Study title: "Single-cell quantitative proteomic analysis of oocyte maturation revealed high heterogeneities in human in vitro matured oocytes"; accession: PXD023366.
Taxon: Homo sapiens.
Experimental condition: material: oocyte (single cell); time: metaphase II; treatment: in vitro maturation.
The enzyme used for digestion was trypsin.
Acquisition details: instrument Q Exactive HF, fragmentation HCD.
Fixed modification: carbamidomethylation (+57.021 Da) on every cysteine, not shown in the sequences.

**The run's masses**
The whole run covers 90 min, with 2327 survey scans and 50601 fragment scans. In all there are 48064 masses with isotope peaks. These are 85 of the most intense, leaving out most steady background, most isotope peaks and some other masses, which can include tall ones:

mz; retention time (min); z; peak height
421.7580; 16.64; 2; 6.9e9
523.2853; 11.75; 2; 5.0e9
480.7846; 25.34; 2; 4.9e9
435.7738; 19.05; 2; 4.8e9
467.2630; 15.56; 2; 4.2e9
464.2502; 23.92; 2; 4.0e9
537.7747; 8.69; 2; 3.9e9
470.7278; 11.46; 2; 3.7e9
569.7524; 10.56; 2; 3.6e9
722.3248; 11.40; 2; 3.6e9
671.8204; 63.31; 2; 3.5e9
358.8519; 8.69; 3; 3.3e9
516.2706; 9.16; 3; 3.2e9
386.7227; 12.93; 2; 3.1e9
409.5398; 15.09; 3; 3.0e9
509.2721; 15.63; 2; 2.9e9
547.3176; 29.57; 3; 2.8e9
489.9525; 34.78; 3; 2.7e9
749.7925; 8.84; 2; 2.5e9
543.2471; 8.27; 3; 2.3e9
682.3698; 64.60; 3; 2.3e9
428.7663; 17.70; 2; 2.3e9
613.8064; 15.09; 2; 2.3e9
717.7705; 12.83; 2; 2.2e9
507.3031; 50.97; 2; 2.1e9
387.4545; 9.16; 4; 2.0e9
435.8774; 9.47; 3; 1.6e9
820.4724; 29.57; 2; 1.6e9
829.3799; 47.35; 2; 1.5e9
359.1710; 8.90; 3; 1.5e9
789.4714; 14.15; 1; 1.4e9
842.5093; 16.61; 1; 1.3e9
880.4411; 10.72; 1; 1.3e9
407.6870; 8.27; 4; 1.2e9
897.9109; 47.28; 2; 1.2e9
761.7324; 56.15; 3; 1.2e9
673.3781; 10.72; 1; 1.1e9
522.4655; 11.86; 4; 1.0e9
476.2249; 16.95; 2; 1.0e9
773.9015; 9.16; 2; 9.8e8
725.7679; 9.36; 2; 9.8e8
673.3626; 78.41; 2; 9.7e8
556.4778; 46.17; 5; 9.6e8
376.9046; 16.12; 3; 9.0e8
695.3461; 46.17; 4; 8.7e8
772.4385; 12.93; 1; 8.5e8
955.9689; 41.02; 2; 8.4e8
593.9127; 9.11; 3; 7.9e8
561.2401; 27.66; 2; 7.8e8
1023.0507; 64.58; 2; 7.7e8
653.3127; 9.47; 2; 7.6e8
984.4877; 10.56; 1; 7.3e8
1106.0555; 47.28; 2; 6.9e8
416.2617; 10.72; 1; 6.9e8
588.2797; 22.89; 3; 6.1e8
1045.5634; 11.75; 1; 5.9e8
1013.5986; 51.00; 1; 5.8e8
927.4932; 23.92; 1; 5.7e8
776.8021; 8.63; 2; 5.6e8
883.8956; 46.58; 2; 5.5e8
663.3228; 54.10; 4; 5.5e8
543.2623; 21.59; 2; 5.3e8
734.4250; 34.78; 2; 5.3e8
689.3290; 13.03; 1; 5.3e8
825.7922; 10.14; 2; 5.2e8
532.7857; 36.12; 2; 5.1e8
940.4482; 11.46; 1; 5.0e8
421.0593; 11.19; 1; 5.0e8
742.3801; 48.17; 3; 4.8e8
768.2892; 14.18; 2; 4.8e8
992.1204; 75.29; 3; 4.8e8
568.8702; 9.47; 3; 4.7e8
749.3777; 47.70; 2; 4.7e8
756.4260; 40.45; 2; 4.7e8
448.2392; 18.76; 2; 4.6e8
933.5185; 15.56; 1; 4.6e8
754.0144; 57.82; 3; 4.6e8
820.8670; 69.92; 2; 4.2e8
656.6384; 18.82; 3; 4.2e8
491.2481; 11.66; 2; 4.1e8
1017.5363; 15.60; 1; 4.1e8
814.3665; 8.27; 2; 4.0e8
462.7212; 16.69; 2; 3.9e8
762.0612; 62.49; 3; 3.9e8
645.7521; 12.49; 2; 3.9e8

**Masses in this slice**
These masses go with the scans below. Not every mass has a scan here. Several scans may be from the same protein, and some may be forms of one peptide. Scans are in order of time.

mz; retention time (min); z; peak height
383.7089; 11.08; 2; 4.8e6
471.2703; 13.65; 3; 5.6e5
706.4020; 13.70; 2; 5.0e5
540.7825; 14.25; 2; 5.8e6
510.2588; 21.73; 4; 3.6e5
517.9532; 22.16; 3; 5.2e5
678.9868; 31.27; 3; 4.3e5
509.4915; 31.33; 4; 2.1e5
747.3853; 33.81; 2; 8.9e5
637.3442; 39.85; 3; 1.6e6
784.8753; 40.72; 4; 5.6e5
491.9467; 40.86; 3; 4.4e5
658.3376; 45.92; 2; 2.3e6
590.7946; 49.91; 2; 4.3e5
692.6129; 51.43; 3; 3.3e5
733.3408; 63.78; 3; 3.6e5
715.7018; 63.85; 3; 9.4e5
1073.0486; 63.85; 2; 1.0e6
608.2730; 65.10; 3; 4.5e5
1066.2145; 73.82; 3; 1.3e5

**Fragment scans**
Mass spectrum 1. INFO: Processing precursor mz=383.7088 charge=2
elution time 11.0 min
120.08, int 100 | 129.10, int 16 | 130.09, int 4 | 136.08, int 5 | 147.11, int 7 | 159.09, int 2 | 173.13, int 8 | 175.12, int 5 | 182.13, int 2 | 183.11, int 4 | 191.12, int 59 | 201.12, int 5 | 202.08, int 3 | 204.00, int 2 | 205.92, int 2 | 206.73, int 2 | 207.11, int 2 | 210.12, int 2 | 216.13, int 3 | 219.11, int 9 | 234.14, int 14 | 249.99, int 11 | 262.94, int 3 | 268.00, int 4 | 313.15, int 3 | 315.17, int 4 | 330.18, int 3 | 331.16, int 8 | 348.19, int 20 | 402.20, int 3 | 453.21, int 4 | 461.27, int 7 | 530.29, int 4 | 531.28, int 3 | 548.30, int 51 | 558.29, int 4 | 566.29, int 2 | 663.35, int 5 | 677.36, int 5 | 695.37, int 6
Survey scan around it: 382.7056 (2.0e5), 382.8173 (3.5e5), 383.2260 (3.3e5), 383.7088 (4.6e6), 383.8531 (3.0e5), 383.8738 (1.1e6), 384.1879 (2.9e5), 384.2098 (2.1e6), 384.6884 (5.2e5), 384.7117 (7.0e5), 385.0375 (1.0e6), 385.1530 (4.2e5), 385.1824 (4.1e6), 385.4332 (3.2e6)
Proposed sequence: AFSLNSK (99%)
Protein: Zinc finger protein 840 (ZNF840P, A6NDX5)
Annotated peaks: imm. F 120.08, y1-H2O 129.10, y1-NH3 130.09, y1 147.11, int SL-CO 173.13, int SL-H2O 183.11, a2 191.12, int SL 201.12, int NS 202.08, y2-H2O 216.13, b2 219.11, y2 234.14, int SLN 315.17, y3-H2O 330.18, y3-NH3 331.16, y3 348.19, int SLNS 402.20, y4 461.27, y5-H2O 530.29, y5-NH3 531.28, y5 548.30, y6-H2O 677.36, y6 695.37

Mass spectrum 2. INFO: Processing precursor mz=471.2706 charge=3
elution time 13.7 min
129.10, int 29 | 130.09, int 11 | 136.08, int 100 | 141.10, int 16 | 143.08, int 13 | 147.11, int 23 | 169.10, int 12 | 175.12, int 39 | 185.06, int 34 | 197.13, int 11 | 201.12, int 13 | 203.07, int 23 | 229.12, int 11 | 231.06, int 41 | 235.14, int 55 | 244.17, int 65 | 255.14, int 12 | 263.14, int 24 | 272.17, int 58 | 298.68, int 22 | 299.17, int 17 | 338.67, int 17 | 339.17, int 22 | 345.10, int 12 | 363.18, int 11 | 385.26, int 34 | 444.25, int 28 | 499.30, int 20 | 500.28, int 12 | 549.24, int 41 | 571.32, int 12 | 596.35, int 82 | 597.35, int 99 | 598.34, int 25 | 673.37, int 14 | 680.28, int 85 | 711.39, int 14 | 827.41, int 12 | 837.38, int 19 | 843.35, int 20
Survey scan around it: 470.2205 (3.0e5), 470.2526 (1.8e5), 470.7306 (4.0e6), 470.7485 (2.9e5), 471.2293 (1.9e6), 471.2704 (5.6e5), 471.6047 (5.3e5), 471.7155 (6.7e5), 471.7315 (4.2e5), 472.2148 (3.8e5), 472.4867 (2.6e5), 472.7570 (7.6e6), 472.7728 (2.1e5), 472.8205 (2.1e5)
Proposed sequence: KVQPGYPVVPAEK (90%)
Protein: A-kinase anchor protein 1, mitochondrial (AKAP1, Q92667)
Annotated peaks: y1-H2O 129.10, y1-NH3 130.09, imm. Y 136.08, y1 147.11, y4 444.25, b6 673.37
Likely interfering peptide: DDNPNLPR (2+), giving y1 175.12, b2 231.06, y2 272.17, b3 345.10, y3 385.26, y4 499.30, y5 596.35

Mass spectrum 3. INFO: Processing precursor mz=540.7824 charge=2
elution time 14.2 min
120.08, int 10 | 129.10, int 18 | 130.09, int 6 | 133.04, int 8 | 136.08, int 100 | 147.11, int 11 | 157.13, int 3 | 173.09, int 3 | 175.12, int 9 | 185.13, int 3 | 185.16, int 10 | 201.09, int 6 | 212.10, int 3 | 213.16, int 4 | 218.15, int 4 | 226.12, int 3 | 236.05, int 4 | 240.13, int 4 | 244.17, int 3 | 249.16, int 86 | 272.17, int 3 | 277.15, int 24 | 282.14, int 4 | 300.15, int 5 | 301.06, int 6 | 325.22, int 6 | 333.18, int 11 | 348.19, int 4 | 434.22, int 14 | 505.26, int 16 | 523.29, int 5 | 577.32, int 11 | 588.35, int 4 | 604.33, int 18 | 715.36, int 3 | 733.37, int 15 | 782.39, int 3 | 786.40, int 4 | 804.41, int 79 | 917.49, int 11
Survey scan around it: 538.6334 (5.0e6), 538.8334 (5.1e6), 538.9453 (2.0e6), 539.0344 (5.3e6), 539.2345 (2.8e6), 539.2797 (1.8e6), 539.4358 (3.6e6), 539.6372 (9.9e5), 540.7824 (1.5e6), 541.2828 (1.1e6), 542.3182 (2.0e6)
Proposed sequence: YLAEVATGEK (99%)
Protein: 14-3-3 protein gamma (YWHAG, P61981)
Annotated peaks: y1-H2O 129.10, y1-NH3 130.09, imm. Y 136.08, y1 147.11, int LA-CO 157.13, int AT 173.09, int LA 185.13, int AE 201.09, a2 249.16, b2 277.15, int AEV-H2O 282.14, int AEV 300.15, y3 333.18, b3 348.19, y4 434.22, y5 505.26, y6 604.33, y7-H2O 715.36, y7 733.37, y8-H2O 786.40, y8 804.41, y9 917.49

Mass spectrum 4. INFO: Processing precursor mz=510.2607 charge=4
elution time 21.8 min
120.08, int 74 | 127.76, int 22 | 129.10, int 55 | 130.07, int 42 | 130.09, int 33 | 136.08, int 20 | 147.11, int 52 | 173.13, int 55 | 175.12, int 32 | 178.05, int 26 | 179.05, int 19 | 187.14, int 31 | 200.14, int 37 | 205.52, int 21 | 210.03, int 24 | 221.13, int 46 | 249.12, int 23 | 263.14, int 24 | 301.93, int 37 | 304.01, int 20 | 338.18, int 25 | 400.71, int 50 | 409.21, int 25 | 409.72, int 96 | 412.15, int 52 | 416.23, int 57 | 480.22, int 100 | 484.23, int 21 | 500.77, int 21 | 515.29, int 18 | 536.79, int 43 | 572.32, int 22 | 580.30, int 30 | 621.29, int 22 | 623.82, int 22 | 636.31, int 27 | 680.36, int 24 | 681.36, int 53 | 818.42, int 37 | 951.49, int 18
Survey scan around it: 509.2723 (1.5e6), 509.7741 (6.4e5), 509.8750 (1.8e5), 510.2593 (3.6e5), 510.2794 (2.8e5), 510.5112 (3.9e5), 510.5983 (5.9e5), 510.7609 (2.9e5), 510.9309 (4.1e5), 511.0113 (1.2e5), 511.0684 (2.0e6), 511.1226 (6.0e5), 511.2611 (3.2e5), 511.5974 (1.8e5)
Proposed sequence: TFVNGSSVSSPIQLHHGDR (90%)
Protein: Kinesin-like protein KIF13B (KIF13B, Q9NQT8)
Annotated peaks: imm. F 120.08, y1 175.12, a2 221.13, b2 249.12, y4 484.23, y9^2 536.79, y10^2 580.30, y5 621.29, y11^2 623.82

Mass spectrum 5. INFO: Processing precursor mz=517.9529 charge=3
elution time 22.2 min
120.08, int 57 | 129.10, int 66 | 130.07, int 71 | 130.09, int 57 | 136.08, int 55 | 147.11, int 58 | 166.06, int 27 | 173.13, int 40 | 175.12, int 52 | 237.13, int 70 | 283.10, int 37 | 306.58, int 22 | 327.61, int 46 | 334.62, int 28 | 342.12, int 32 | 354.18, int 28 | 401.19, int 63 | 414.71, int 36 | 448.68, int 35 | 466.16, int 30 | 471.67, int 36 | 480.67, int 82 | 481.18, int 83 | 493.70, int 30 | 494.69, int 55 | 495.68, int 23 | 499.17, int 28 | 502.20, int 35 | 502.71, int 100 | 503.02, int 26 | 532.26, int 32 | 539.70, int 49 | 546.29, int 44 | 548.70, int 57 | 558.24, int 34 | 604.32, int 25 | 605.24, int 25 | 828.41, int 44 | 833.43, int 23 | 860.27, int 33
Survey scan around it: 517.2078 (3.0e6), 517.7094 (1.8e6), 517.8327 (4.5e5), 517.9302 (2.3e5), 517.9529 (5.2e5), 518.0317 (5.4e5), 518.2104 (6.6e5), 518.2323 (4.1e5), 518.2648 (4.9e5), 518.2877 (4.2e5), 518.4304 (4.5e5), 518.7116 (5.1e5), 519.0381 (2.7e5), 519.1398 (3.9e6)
Proposed sequence: QGNVLVISHQAVMR (60%)
Protein: 6-phosphofructo-2-kinase/fructose-2,6-bisphosphatase 2 (PFKFB2, O60825), if the peptide is right
Annotated peaks: y1 175.12, b3-NH3 283.10, y7^2 414.71, y5 604.32, y7 828.41

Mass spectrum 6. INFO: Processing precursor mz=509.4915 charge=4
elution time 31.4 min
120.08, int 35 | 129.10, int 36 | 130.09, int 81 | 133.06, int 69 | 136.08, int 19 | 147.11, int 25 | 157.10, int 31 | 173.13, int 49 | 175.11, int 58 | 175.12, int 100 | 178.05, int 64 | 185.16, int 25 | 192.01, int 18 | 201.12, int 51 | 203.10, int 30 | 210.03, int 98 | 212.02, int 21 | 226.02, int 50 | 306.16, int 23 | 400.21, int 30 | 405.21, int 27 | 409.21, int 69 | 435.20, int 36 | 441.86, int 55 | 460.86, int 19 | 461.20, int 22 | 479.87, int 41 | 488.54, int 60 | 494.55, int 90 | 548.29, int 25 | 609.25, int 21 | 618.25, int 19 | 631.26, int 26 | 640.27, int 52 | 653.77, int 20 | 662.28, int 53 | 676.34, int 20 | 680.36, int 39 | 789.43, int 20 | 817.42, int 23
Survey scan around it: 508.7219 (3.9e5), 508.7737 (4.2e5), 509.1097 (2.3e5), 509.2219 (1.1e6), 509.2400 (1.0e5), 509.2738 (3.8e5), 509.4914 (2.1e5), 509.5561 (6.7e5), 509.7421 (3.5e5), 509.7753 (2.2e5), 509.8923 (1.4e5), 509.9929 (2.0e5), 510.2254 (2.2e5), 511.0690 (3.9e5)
Proposed sequence: DKTEDDADREAQLLEMR (90%)
Protein: Kinesin-like protein KIF13B (KIF13B, Q9NQT8)
Annotated peaks: y1 175.12, y2 306.16, y3 435.20, y4 548.29, y6 789.43

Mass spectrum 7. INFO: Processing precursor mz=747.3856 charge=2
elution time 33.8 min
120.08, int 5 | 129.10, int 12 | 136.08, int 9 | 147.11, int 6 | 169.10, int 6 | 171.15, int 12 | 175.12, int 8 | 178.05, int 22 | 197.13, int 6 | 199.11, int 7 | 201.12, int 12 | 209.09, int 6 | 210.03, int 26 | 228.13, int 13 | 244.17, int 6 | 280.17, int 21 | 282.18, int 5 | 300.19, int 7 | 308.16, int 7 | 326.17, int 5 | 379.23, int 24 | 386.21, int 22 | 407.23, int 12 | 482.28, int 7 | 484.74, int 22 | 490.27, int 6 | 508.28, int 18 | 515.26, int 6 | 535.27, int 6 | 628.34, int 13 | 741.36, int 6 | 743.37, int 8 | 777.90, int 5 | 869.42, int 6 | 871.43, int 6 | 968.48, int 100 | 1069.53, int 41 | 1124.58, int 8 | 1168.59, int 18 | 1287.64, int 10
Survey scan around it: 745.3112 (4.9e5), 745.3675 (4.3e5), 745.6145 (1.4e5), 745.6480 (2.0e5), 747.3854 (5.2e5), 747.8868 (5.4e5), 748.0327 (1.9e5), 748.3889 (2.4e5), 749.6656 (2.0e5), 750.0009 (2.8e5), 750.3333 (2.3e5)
Proposed sequence: EPVVTPQDLEGPGR (99%)
Protein: Microtubule-associated protein 1S (MAP1S, Q66K74)
Annotated peaks: y1 175.12, int PV 197.13, a2 199.11, int VT 201.12, b2-H2O 209.09, int VVT-H2O 282.18, int VVT 300.19, b3-H2O 308.16, b3 326.17, y4 386.21, b4-H2O 407.23, y9^2 484.74, b5-H2O 508.28, y5 515.26, y10^2 535.27, y6 628.34, y7 743.37, y8 871.43, y9 968.48, y10 1069.53, y11 1168.59

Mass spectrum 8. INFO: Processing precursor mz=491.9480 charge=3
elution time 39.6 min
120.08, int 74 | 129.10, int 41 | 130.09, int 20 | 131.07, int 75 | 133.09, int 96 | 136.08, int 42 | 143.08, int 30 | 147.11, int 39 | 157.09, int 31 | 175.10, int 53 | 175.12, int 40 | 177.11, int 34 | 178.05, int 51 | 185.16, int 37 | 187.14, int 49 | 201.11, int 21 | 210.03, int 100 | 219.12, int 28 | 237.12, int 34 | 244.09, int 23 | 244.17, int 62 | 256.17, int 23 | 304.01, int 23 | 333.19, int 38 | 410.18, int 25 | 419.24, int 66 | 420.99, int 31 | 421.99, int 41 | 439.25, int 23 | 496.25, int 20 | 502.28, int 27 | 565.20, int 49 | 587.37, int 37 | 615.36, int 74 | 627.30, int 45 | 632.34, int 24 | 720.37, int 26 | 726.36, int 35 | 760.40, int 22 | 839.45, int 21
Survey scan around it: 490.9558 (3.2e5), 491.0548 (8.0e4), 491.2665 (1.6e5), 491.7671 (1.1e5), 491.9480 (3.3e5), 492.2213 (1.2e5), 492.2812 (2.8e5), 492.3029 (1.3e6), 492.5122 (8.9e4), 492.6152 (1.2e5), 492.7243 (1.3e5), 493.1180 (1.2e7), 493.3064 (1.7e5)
Proposed sequence: RFPTLVQLM[+15.9949]QPK (99%)
Protein: KH domain-containing protein 3 (KHDC3L, Q587J8)
Annotated peaks: imm. F 120.08, y1-H2O 129.10, y1-NH3 130.09, y1 147.11, y2 244.17, b4 502.28, a5 587.37, b5 615.36, y5 632.34, y6 760.40

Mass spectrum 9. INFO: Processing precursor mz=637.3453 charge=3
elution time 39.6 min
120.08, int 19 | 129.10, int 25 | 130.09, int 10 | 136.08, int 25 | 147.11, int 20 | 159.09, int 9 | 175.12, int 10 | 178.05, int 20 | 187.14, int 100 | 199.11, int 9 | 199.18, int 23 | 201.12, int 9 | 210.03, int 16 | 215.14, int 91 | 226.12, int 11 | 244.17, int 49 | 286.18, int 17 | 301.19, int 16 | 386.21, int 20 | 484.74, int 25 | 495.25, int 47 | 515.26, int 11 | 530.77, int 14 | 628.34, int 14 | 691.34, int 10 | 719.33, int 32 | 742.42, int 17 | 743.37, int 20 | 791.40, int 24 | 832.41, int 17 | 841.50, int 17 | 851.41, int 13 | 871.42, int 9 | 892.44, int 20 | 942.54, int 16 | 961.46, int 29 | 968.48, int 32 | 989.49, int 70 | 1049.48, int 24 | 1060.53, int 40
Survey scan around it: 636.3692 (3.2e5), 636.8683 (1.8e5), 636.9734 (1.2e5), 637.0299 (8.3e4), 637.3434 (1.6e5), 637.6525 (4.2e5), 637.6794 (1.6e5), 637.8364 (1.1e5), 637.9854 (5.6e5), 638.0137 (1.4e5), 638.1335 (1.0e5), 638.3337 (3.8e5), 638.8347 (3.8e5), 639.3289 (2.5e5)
Compared with scan 7, this peptide measures about 416.26 Da heavier. The peaks in common include that scan's y1, y4, y5, y6, y7, y8, y9 and y9^2. Moved by the same mass: that scan's b3 to 742.42 (b6 here).
Proposed sequence: FLREPVVTPQDLEGPGR (99%)
Protein: Microtubule-associated protein 1S (MAP1S, Q66K74)
Annotated peaks: imm. F 120.08, y1 175.12, y4 386.21, y9^2 484.74, y5 515.26, y6 628.34, b6 742.42, y7 743.37, b7 841.50, y8 871.42, b8 942.54, y9 968.48
Likely interfering peptide: TLAPTWEELSK (2+), giving y1 147.11, b2 215.14, b3 286.18, y6 791.40, y7 892.44, y8 989.49, y9 1060.53

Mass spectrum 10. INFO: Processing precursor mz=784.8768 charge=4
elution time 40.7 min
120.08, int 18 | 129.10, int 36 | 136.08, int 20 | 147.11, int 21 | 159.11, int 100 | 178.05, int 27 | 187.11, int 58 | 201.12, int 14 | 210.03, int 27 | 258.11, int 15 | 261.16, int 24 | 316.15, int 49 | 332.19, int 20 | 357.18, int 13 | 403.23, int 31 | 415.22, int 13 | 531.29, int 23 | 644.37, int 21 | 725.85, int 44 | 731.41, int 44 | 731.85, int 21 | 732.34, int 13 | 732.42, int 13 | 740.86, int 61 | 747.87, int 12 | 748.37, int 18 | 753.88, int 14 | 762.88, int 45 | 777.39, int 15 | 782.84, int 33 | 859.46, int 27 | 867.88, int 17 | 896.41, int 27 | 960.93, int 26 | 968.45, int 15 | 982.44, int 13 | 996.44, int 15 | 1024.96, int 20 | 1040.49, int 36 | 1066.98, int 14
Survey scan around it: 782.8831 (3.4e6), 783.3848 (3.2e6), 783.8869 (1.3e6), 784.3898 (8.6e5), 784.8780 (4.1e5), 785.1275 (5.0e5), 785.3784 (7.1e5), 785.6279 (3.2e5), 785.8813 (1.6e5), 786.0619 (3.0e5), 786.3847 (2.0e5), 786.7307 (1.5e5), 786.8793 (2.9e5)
Proposed sequence: SVEVQEVGTQGSPVEVQEAGTQQSLQAANK with a potassium ion in place of a proton (+37.956 Da) (unlocalised) (40%)
Protein: KH domain-containing protein 3 (KHDC3L, Q587J8), if the peptide is right
Annotated peaks: y1-H2O 129.10, y1 147.11, a2 159.11, b2 187.11, int SL 201.12, int QE 258.11, y2 261.16, b3 316.15, y3 332.19, int EVQ 357.18, y4 403.23, b4 415.22, y5 531.29, y6 644.37, y7 731.41, y8 859.46, y20^2 1040.49

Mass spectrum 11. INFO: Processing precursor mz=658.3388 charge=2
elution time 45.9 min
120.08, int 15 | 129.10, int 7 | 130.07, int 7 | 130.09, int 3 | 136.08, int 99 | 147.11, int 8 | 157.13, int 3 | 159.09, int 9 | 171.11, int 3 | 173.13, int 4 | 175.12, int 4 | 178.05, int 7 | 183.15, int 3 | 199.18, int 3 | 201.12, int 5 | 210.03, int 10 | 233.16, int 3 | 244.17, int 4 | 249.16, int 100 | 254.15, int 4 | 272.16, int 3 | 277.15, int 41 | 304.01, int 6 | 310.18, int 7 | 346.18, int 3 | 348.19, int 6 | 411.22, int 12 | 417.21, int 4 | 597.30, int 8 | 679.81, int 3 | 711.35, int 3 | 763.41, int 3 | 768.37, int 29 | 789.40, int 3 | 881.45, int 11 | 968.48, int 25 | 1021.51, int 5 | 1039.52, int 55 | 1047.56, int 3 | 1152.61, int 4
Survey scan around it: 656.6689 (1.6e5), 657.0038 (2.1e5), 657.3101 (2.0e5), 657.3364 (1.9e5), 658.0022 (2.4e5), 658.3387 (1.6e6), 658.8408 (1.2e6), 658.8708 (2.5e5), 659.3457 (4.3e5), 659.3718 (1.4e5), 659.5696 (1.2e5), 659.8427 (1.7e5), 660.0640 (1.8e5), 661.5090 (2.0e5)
Proposed sequence: YLASLGNWTYK (99%)
Protein: Zinc finger protein 840 (ZNF840P, A6NDX5)
Annotated peaks: y1-H2O 129.10, y1-NH3 130.09, imm. Y 136.08, y1 147.11, imm. W 159.09, int LG 171.11, int SL-CO 173.13, int SL 201.12, a2 249.16, int LAS-H2O 254.15, int LAS 272.16, b2 277.15, y2 310.18, b3 348.19, y3 411.22, b4-H2O 417.21, y4 597.30, y5 711.35, y6 768.37, y7 881.45, y8 968.48, y9-H2O 1021.51, y9 1039.52, y10 1152.61

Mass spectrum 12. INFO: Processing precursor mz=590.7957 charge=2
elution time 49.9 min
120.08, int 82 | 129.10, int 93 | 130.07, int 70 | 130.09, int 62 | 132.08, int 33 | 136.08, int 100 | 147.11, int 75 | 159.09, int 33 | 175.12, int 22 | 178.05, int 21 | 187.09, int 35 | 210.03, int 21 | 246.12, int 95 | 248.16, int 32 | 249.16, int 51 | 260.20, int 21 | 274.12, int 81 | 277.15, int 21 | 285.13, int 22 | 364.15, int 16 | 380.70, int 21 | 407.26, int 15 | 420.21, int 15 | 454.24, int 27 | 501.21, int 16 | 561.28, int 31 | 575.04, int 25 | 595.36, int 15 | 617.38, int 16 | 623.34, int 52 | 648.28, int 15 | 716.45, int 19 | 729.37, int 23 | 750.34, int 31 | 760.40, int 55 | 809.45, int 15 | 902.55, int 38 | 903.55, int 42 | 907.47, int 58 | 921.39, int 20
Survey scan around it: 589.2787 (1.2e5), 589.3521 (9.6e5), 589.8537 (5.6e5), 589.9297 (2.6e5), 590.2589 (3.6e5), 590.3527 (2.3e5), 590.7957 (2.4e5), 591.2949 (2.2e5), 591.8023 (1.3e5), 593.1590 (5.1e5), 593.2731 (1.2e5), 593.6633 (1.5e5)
Proposed sequence: SWFHSEFLK (99%)
Protein: KH domain-containing protein 3 (KHDC3L, Q587J8)
Annotated peaks: imm. F 120.08, y1-H2O 129.10, y1-NH3 130.09, y1 147.11, imm. W 159.09, a2 246.12, y2 260.20, b2 274.12, int FH 285.13, int SEF 364.15, y6^2 380.70, y3 407.26, y7^2 454.24, int FHSE 501.21, y5 623.34, y6 760.40, y7 907.47, b7 921.39

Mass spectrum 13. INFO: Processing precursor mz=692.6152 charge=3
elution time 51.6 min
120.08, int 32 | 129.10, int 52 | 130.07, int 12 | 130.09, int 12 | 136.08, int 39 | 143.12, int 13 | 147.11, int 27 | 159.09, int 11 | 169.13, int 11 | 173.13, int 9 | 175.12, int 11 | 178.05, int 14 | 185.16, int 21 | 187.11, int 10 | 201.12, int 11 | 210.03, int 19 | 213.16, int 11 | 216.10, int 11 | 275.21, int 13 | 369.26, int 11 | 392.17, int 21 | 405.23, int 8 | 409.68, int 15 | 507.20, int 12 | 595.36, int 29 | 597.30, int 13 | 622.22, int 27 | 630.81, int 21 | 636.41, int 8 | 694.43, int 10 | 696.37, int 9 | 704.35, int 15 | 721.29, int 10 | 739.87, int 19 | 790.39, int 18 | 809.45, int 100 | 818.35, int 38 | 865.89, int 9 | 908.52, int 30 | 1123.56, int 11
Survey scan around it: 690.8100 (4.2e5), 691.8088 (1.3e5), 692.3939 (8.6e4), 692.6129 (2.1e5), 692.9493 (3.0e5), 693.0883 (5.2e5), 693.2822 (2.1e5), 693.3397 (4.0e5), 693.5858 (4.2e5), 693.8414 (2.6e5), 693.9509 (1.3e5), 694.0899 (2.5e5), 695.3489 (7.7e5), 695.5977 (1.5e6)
Proposed sequence: LDQEDALLGSYPVDDGCR plus an iron(III) ion in place of three protons (+52.911 Da), site not determined (40%)
Protein: Tubulin-folding cofactor B (TBCB, Q99426), if the peptide is right
Annotated peaks: imm. Y 136.08, y1 175.12, a2 201.12, y3 392.17, y7^2 409.68, y4 507.20, y5 622.22, y6 721.29, y7 818.35

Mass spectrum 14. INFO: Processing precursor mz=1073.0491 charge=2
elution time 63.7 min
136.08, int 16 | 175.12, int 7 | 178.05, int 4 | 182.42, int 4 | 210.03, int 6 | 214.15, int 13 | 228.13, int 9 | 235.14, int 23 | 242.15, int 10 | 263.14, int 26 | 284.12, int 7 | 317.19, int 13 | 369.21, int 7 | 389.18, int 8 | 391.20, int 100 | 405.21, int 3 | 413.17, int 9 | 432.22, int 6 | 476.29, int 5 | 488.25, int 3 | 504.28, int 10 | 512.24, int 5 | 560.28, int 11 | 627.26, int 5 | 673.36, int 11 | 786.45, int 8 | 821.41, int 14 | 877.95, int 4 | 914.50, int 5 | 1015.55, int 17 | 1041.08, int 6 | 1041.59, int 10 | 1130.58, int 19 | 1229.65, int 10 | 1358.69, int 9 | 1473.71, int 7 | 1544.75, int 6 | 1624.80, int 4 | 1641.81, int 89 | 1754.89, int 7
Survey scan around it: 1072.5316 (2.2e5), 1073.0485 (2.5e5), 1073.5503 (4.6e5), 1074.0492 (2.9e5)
Proposed sequence: YVQLPADEVDTQLLQDAAR (99%)
Protein: U6 snRNA-associated Sm-like protein LSm2 (LSM2, Q9Y333)
Annotated peaks: imm. Y 136.08, y1 175.12, int QL-CO 214.15, int VQ 228.13, a2 235.14, int QL 242.15, b2 263.14, int PAD 284.12, y3 317.19, b3 391.20, int PADE 413.17, y4 432.22, a4 476.29, b4 504.28, int PADEV 512.24, y5 560.28, int PADEVD 627.26, y6 673.36, y7 786.45, y15^2 821.41, y16^2 877.95, y8 914.50, y9 1015.55, y10 1130.58, y11 1229.65, y12 1358.69, y13 1473.71, y14 1544.75, y15 1641.81, y16 1754.89

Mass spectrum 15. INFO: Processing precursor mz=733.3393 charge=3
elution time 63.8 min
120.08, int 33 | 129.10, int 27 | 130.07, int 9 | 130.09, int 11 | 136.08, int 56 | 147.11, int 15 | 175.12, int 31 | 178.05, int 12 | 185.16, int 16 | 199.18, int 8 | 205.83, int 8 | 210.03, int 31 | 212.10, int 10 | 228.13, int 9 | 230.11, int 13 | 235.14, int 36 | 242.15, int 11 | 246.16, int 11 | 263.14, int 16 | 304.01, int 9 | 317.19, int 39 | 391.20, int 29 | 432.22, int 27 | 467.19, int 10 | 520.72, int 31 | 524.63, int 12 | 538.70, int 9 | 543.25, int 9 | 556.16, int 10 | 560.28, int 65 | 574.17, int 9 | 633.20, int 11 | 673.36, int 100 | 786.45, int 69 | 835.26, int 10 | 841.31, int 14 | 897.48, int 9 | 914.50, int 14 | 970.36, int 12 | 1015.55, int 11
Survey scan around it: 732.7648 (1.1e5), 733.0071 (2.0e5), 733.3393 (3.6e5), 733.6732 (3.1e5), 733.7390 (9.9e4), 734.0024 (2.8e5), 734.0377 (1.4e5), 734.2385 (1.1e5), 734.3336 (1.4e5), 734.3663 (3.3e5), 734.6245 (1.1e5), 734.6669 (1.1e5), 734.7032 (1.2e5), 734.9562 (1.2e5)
Against scan 14, this peptide measures about 52.91 Da heavier. The peaks in common include that scan's y1, y3, y4, y5, y6, y7, y8 and y9.
Proposed sequence: YVQLPADEVDTQLLQDAAR with an iron(III) ion in place of three protons (+52.911 Da); the site is not settled (90%)
Protein: U6 snRNA-associated Sm-like protein LSm2 (LSM2, Q9Y333)
Annotated peaks: imm. Y 136.08, y1 175.12, int TQ-H2O 212.10, int VQ 228.13, int TQ 230.11, a2 235.14, int QL 242.15, y2 246.16, b2 263.14, y3 317.19, b3 391.20, y4 432.22, y5-NH3 543.25, y5 560.28, y6 673.36, y7 786.45, y8-NH3 897.48, y8 914.50, y9 1015.55

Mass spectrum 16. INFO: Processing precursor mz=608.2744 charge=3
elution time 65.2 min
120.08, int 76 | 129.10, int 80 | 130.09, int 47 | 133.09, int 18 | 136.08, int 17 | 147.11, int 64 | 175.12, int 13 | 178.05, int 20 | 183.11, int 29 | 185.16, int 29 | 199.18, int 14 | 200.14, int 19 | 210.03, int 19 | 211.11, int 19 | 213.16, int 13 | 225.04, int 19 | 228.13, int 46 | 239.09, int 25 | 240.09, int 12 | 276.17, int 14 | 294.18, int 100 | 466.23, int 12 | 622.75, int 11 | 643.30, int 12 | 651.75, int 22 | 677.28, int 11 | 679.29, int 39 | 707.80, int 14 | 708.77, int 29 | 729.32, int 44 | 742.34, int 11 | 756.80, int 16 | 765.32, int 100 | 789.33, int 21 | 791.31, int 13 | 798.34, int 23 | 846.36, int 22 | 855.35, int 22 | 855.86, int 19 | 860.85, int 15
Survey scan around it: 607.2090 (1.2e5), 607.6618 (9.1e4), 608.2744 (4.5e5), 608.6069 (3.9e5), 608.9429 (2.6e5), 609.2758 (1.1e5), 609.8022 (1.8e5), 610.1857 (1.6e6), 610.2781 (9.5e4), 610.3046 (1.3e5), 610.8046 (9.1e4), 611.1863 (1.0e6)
Proposed sequence: LNLEAINYMAADGDFK plus a potassium ion in place of a proton (+37.956 Da), site not determined (40%)
Protein: Galectin-1 (LGALS1, P09382), if the peptide is right
Annotated peaks: imm. F 120.08, y1-H2O 129.10, y1-NH3 130.09, imm. Y 136.08, y1 147.11, a2 200.14, b2-NH3 211.11, b2 228.13, y2-H2O 276.17, y2 294.18, y4 466.23, y14-H2O^2 789.33, y14^2 798.34, y15-H2O^2 846.36

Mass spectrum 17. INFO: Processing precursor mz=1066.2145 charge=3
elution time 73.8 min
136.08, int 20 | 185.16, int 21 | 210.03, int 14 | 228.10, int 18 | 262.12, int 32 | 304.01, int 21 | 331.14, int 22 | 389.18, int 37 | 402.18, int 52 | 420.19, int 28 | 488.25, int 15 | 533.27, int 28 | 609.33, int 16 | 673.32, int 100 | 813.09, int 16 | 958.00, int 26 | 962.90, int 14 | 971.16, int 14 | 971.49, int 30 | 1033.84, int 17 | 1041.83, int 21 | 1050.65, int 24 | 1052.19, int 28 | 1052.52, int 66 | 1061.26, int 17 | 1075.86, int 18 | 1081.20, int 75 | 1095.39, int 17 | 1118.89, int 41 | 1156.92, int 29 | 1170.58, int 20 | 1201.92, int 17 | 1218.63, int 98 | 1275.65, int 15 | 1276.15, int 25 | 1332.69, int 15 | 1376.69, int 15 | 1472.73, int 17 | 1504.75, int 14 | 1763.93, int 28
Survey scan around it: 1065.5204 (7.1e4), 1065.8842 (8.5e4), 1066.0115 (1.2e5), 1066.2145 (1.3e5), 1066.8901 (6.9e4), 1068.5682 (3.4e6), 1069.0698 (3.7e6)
Proposed sequence: NFSAIIN[+0.9840]PPQACILAIGASEDKLVPADNEK (45%); or NFSAIINPPQACILAIGASEDKLVPADNEK picked at isotope +1 (10%)
A deamidated peptide is hard to tell from a heavier isotope of the unmodified one.
Protein: Dihydrolipoyllysine-residue acetyltransferase component of pyruvate dehydrogenase complex, mitochondrial (DLAT, P10515), if the peptide is right
Annotated peaks (first sequence): b2 262.12, b3-H2O 331.14, b4-H2O 402.18, b4 420.19, b5 533.27, y6 673.32, y23^2 1218.63, y24^2 1276.15, y25^2 1332.69, y14 1472.73, b17-H2O 1763.93

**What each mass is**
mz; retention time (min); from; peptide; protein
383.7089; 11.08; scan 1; AFSLNSK; ZNF840P
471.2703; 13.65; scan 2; KVQPGYPVVPAEK; AKAP1
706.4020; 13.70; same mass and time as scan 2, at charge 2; KVQPGYPVVPAEK; AKAP1
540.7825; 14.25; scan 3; YLAEVATGEK; YWHAG
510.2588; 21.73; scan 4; TFVNGSSVSSPIQLHHGDR; KIF13B
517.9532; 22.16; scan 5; QGNVLVISHQAVMR (uncertain); PFKFB2, if the peptide is right
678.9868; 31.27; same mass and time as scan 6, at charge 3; DKTEDDADREAQLLEMR; KIF13B
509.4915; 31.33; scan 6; DKTEDDADREAQLLEMR; KIF13B
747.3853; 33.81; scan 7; EPVVTPQDLEGPGR; MAP1S
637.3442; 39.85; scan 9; FLREPVVTPQDLEGPGR; MAP1S
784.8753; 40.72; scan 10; SVEVQEVGTQGSPVEVQEAGTQQSLQAANK with a potassium ion in place of a proton (+37.956 Da) (unlocalised) (only a guess); KHDC3L, if the peptide is right
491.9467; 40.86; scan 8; RFPTLVQLM[+15.9949]QPK; KHDC3L
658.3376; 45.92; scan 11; YLASLGNWTYK; ZNF840P
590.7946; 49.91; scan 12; SWFHSEFLK; KHDC3L
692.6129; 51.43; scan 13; LDQEDALLGSYPVDDGCR with an iron(III) ion in place of three protons (+52.911 Da); the site is not settled (only a guess); TBCB, if the peptide is right
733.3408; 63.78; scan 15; YVQLPADEVDTQLLQDAAR + an iron(III) ion in place of three protons (+52.911 Da) (site open); LSM2
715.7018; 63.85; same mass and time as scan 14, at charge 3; YVQLPADEVDTQLLQDAAR; LSM2
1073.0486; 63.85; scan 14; YVQLPADEVDTQLLQDAAR; LSM2
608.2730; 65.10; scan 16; LNLEAINYMAADGDFK with a potassium ion in place of a proton (+37.956 Da); the site is not settled (only a guess); LGALS1, if the peptide is right
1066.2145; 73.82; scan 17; NFSAIIN[+0.9840]PPQACILAIGASEDKLVPADNEK (only a guess); DLAT, if the peptide is right

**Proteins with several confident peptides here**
- Scans 1 and 11: 2 peptides of Zinc finger protein 840 (ZNF840P, A6NDX5). These scans cover residues 77-87 and 509-515 of its 716 residues.
- Scans 4 and 6: 2 peptides of Kinesin-like protein KIF13B (KIF13B, Q9NQT8). These scans cover residues 513-531 and 1118-1134 of its 1826 residues.
- Scans 7 and 9: 2 peptides of Microtubule-associated protein 1S (MAP1S, Q66K74). These scans cover residues 453-469 of its 1059 residues.
- Scans 8 and 12: 2 peptides of KH domain-containing protein 3 (KHDC3L, Q587J8). These scans cover residues 6-17 and 32-40 of its 217 residues. Scan 10 may belong here too.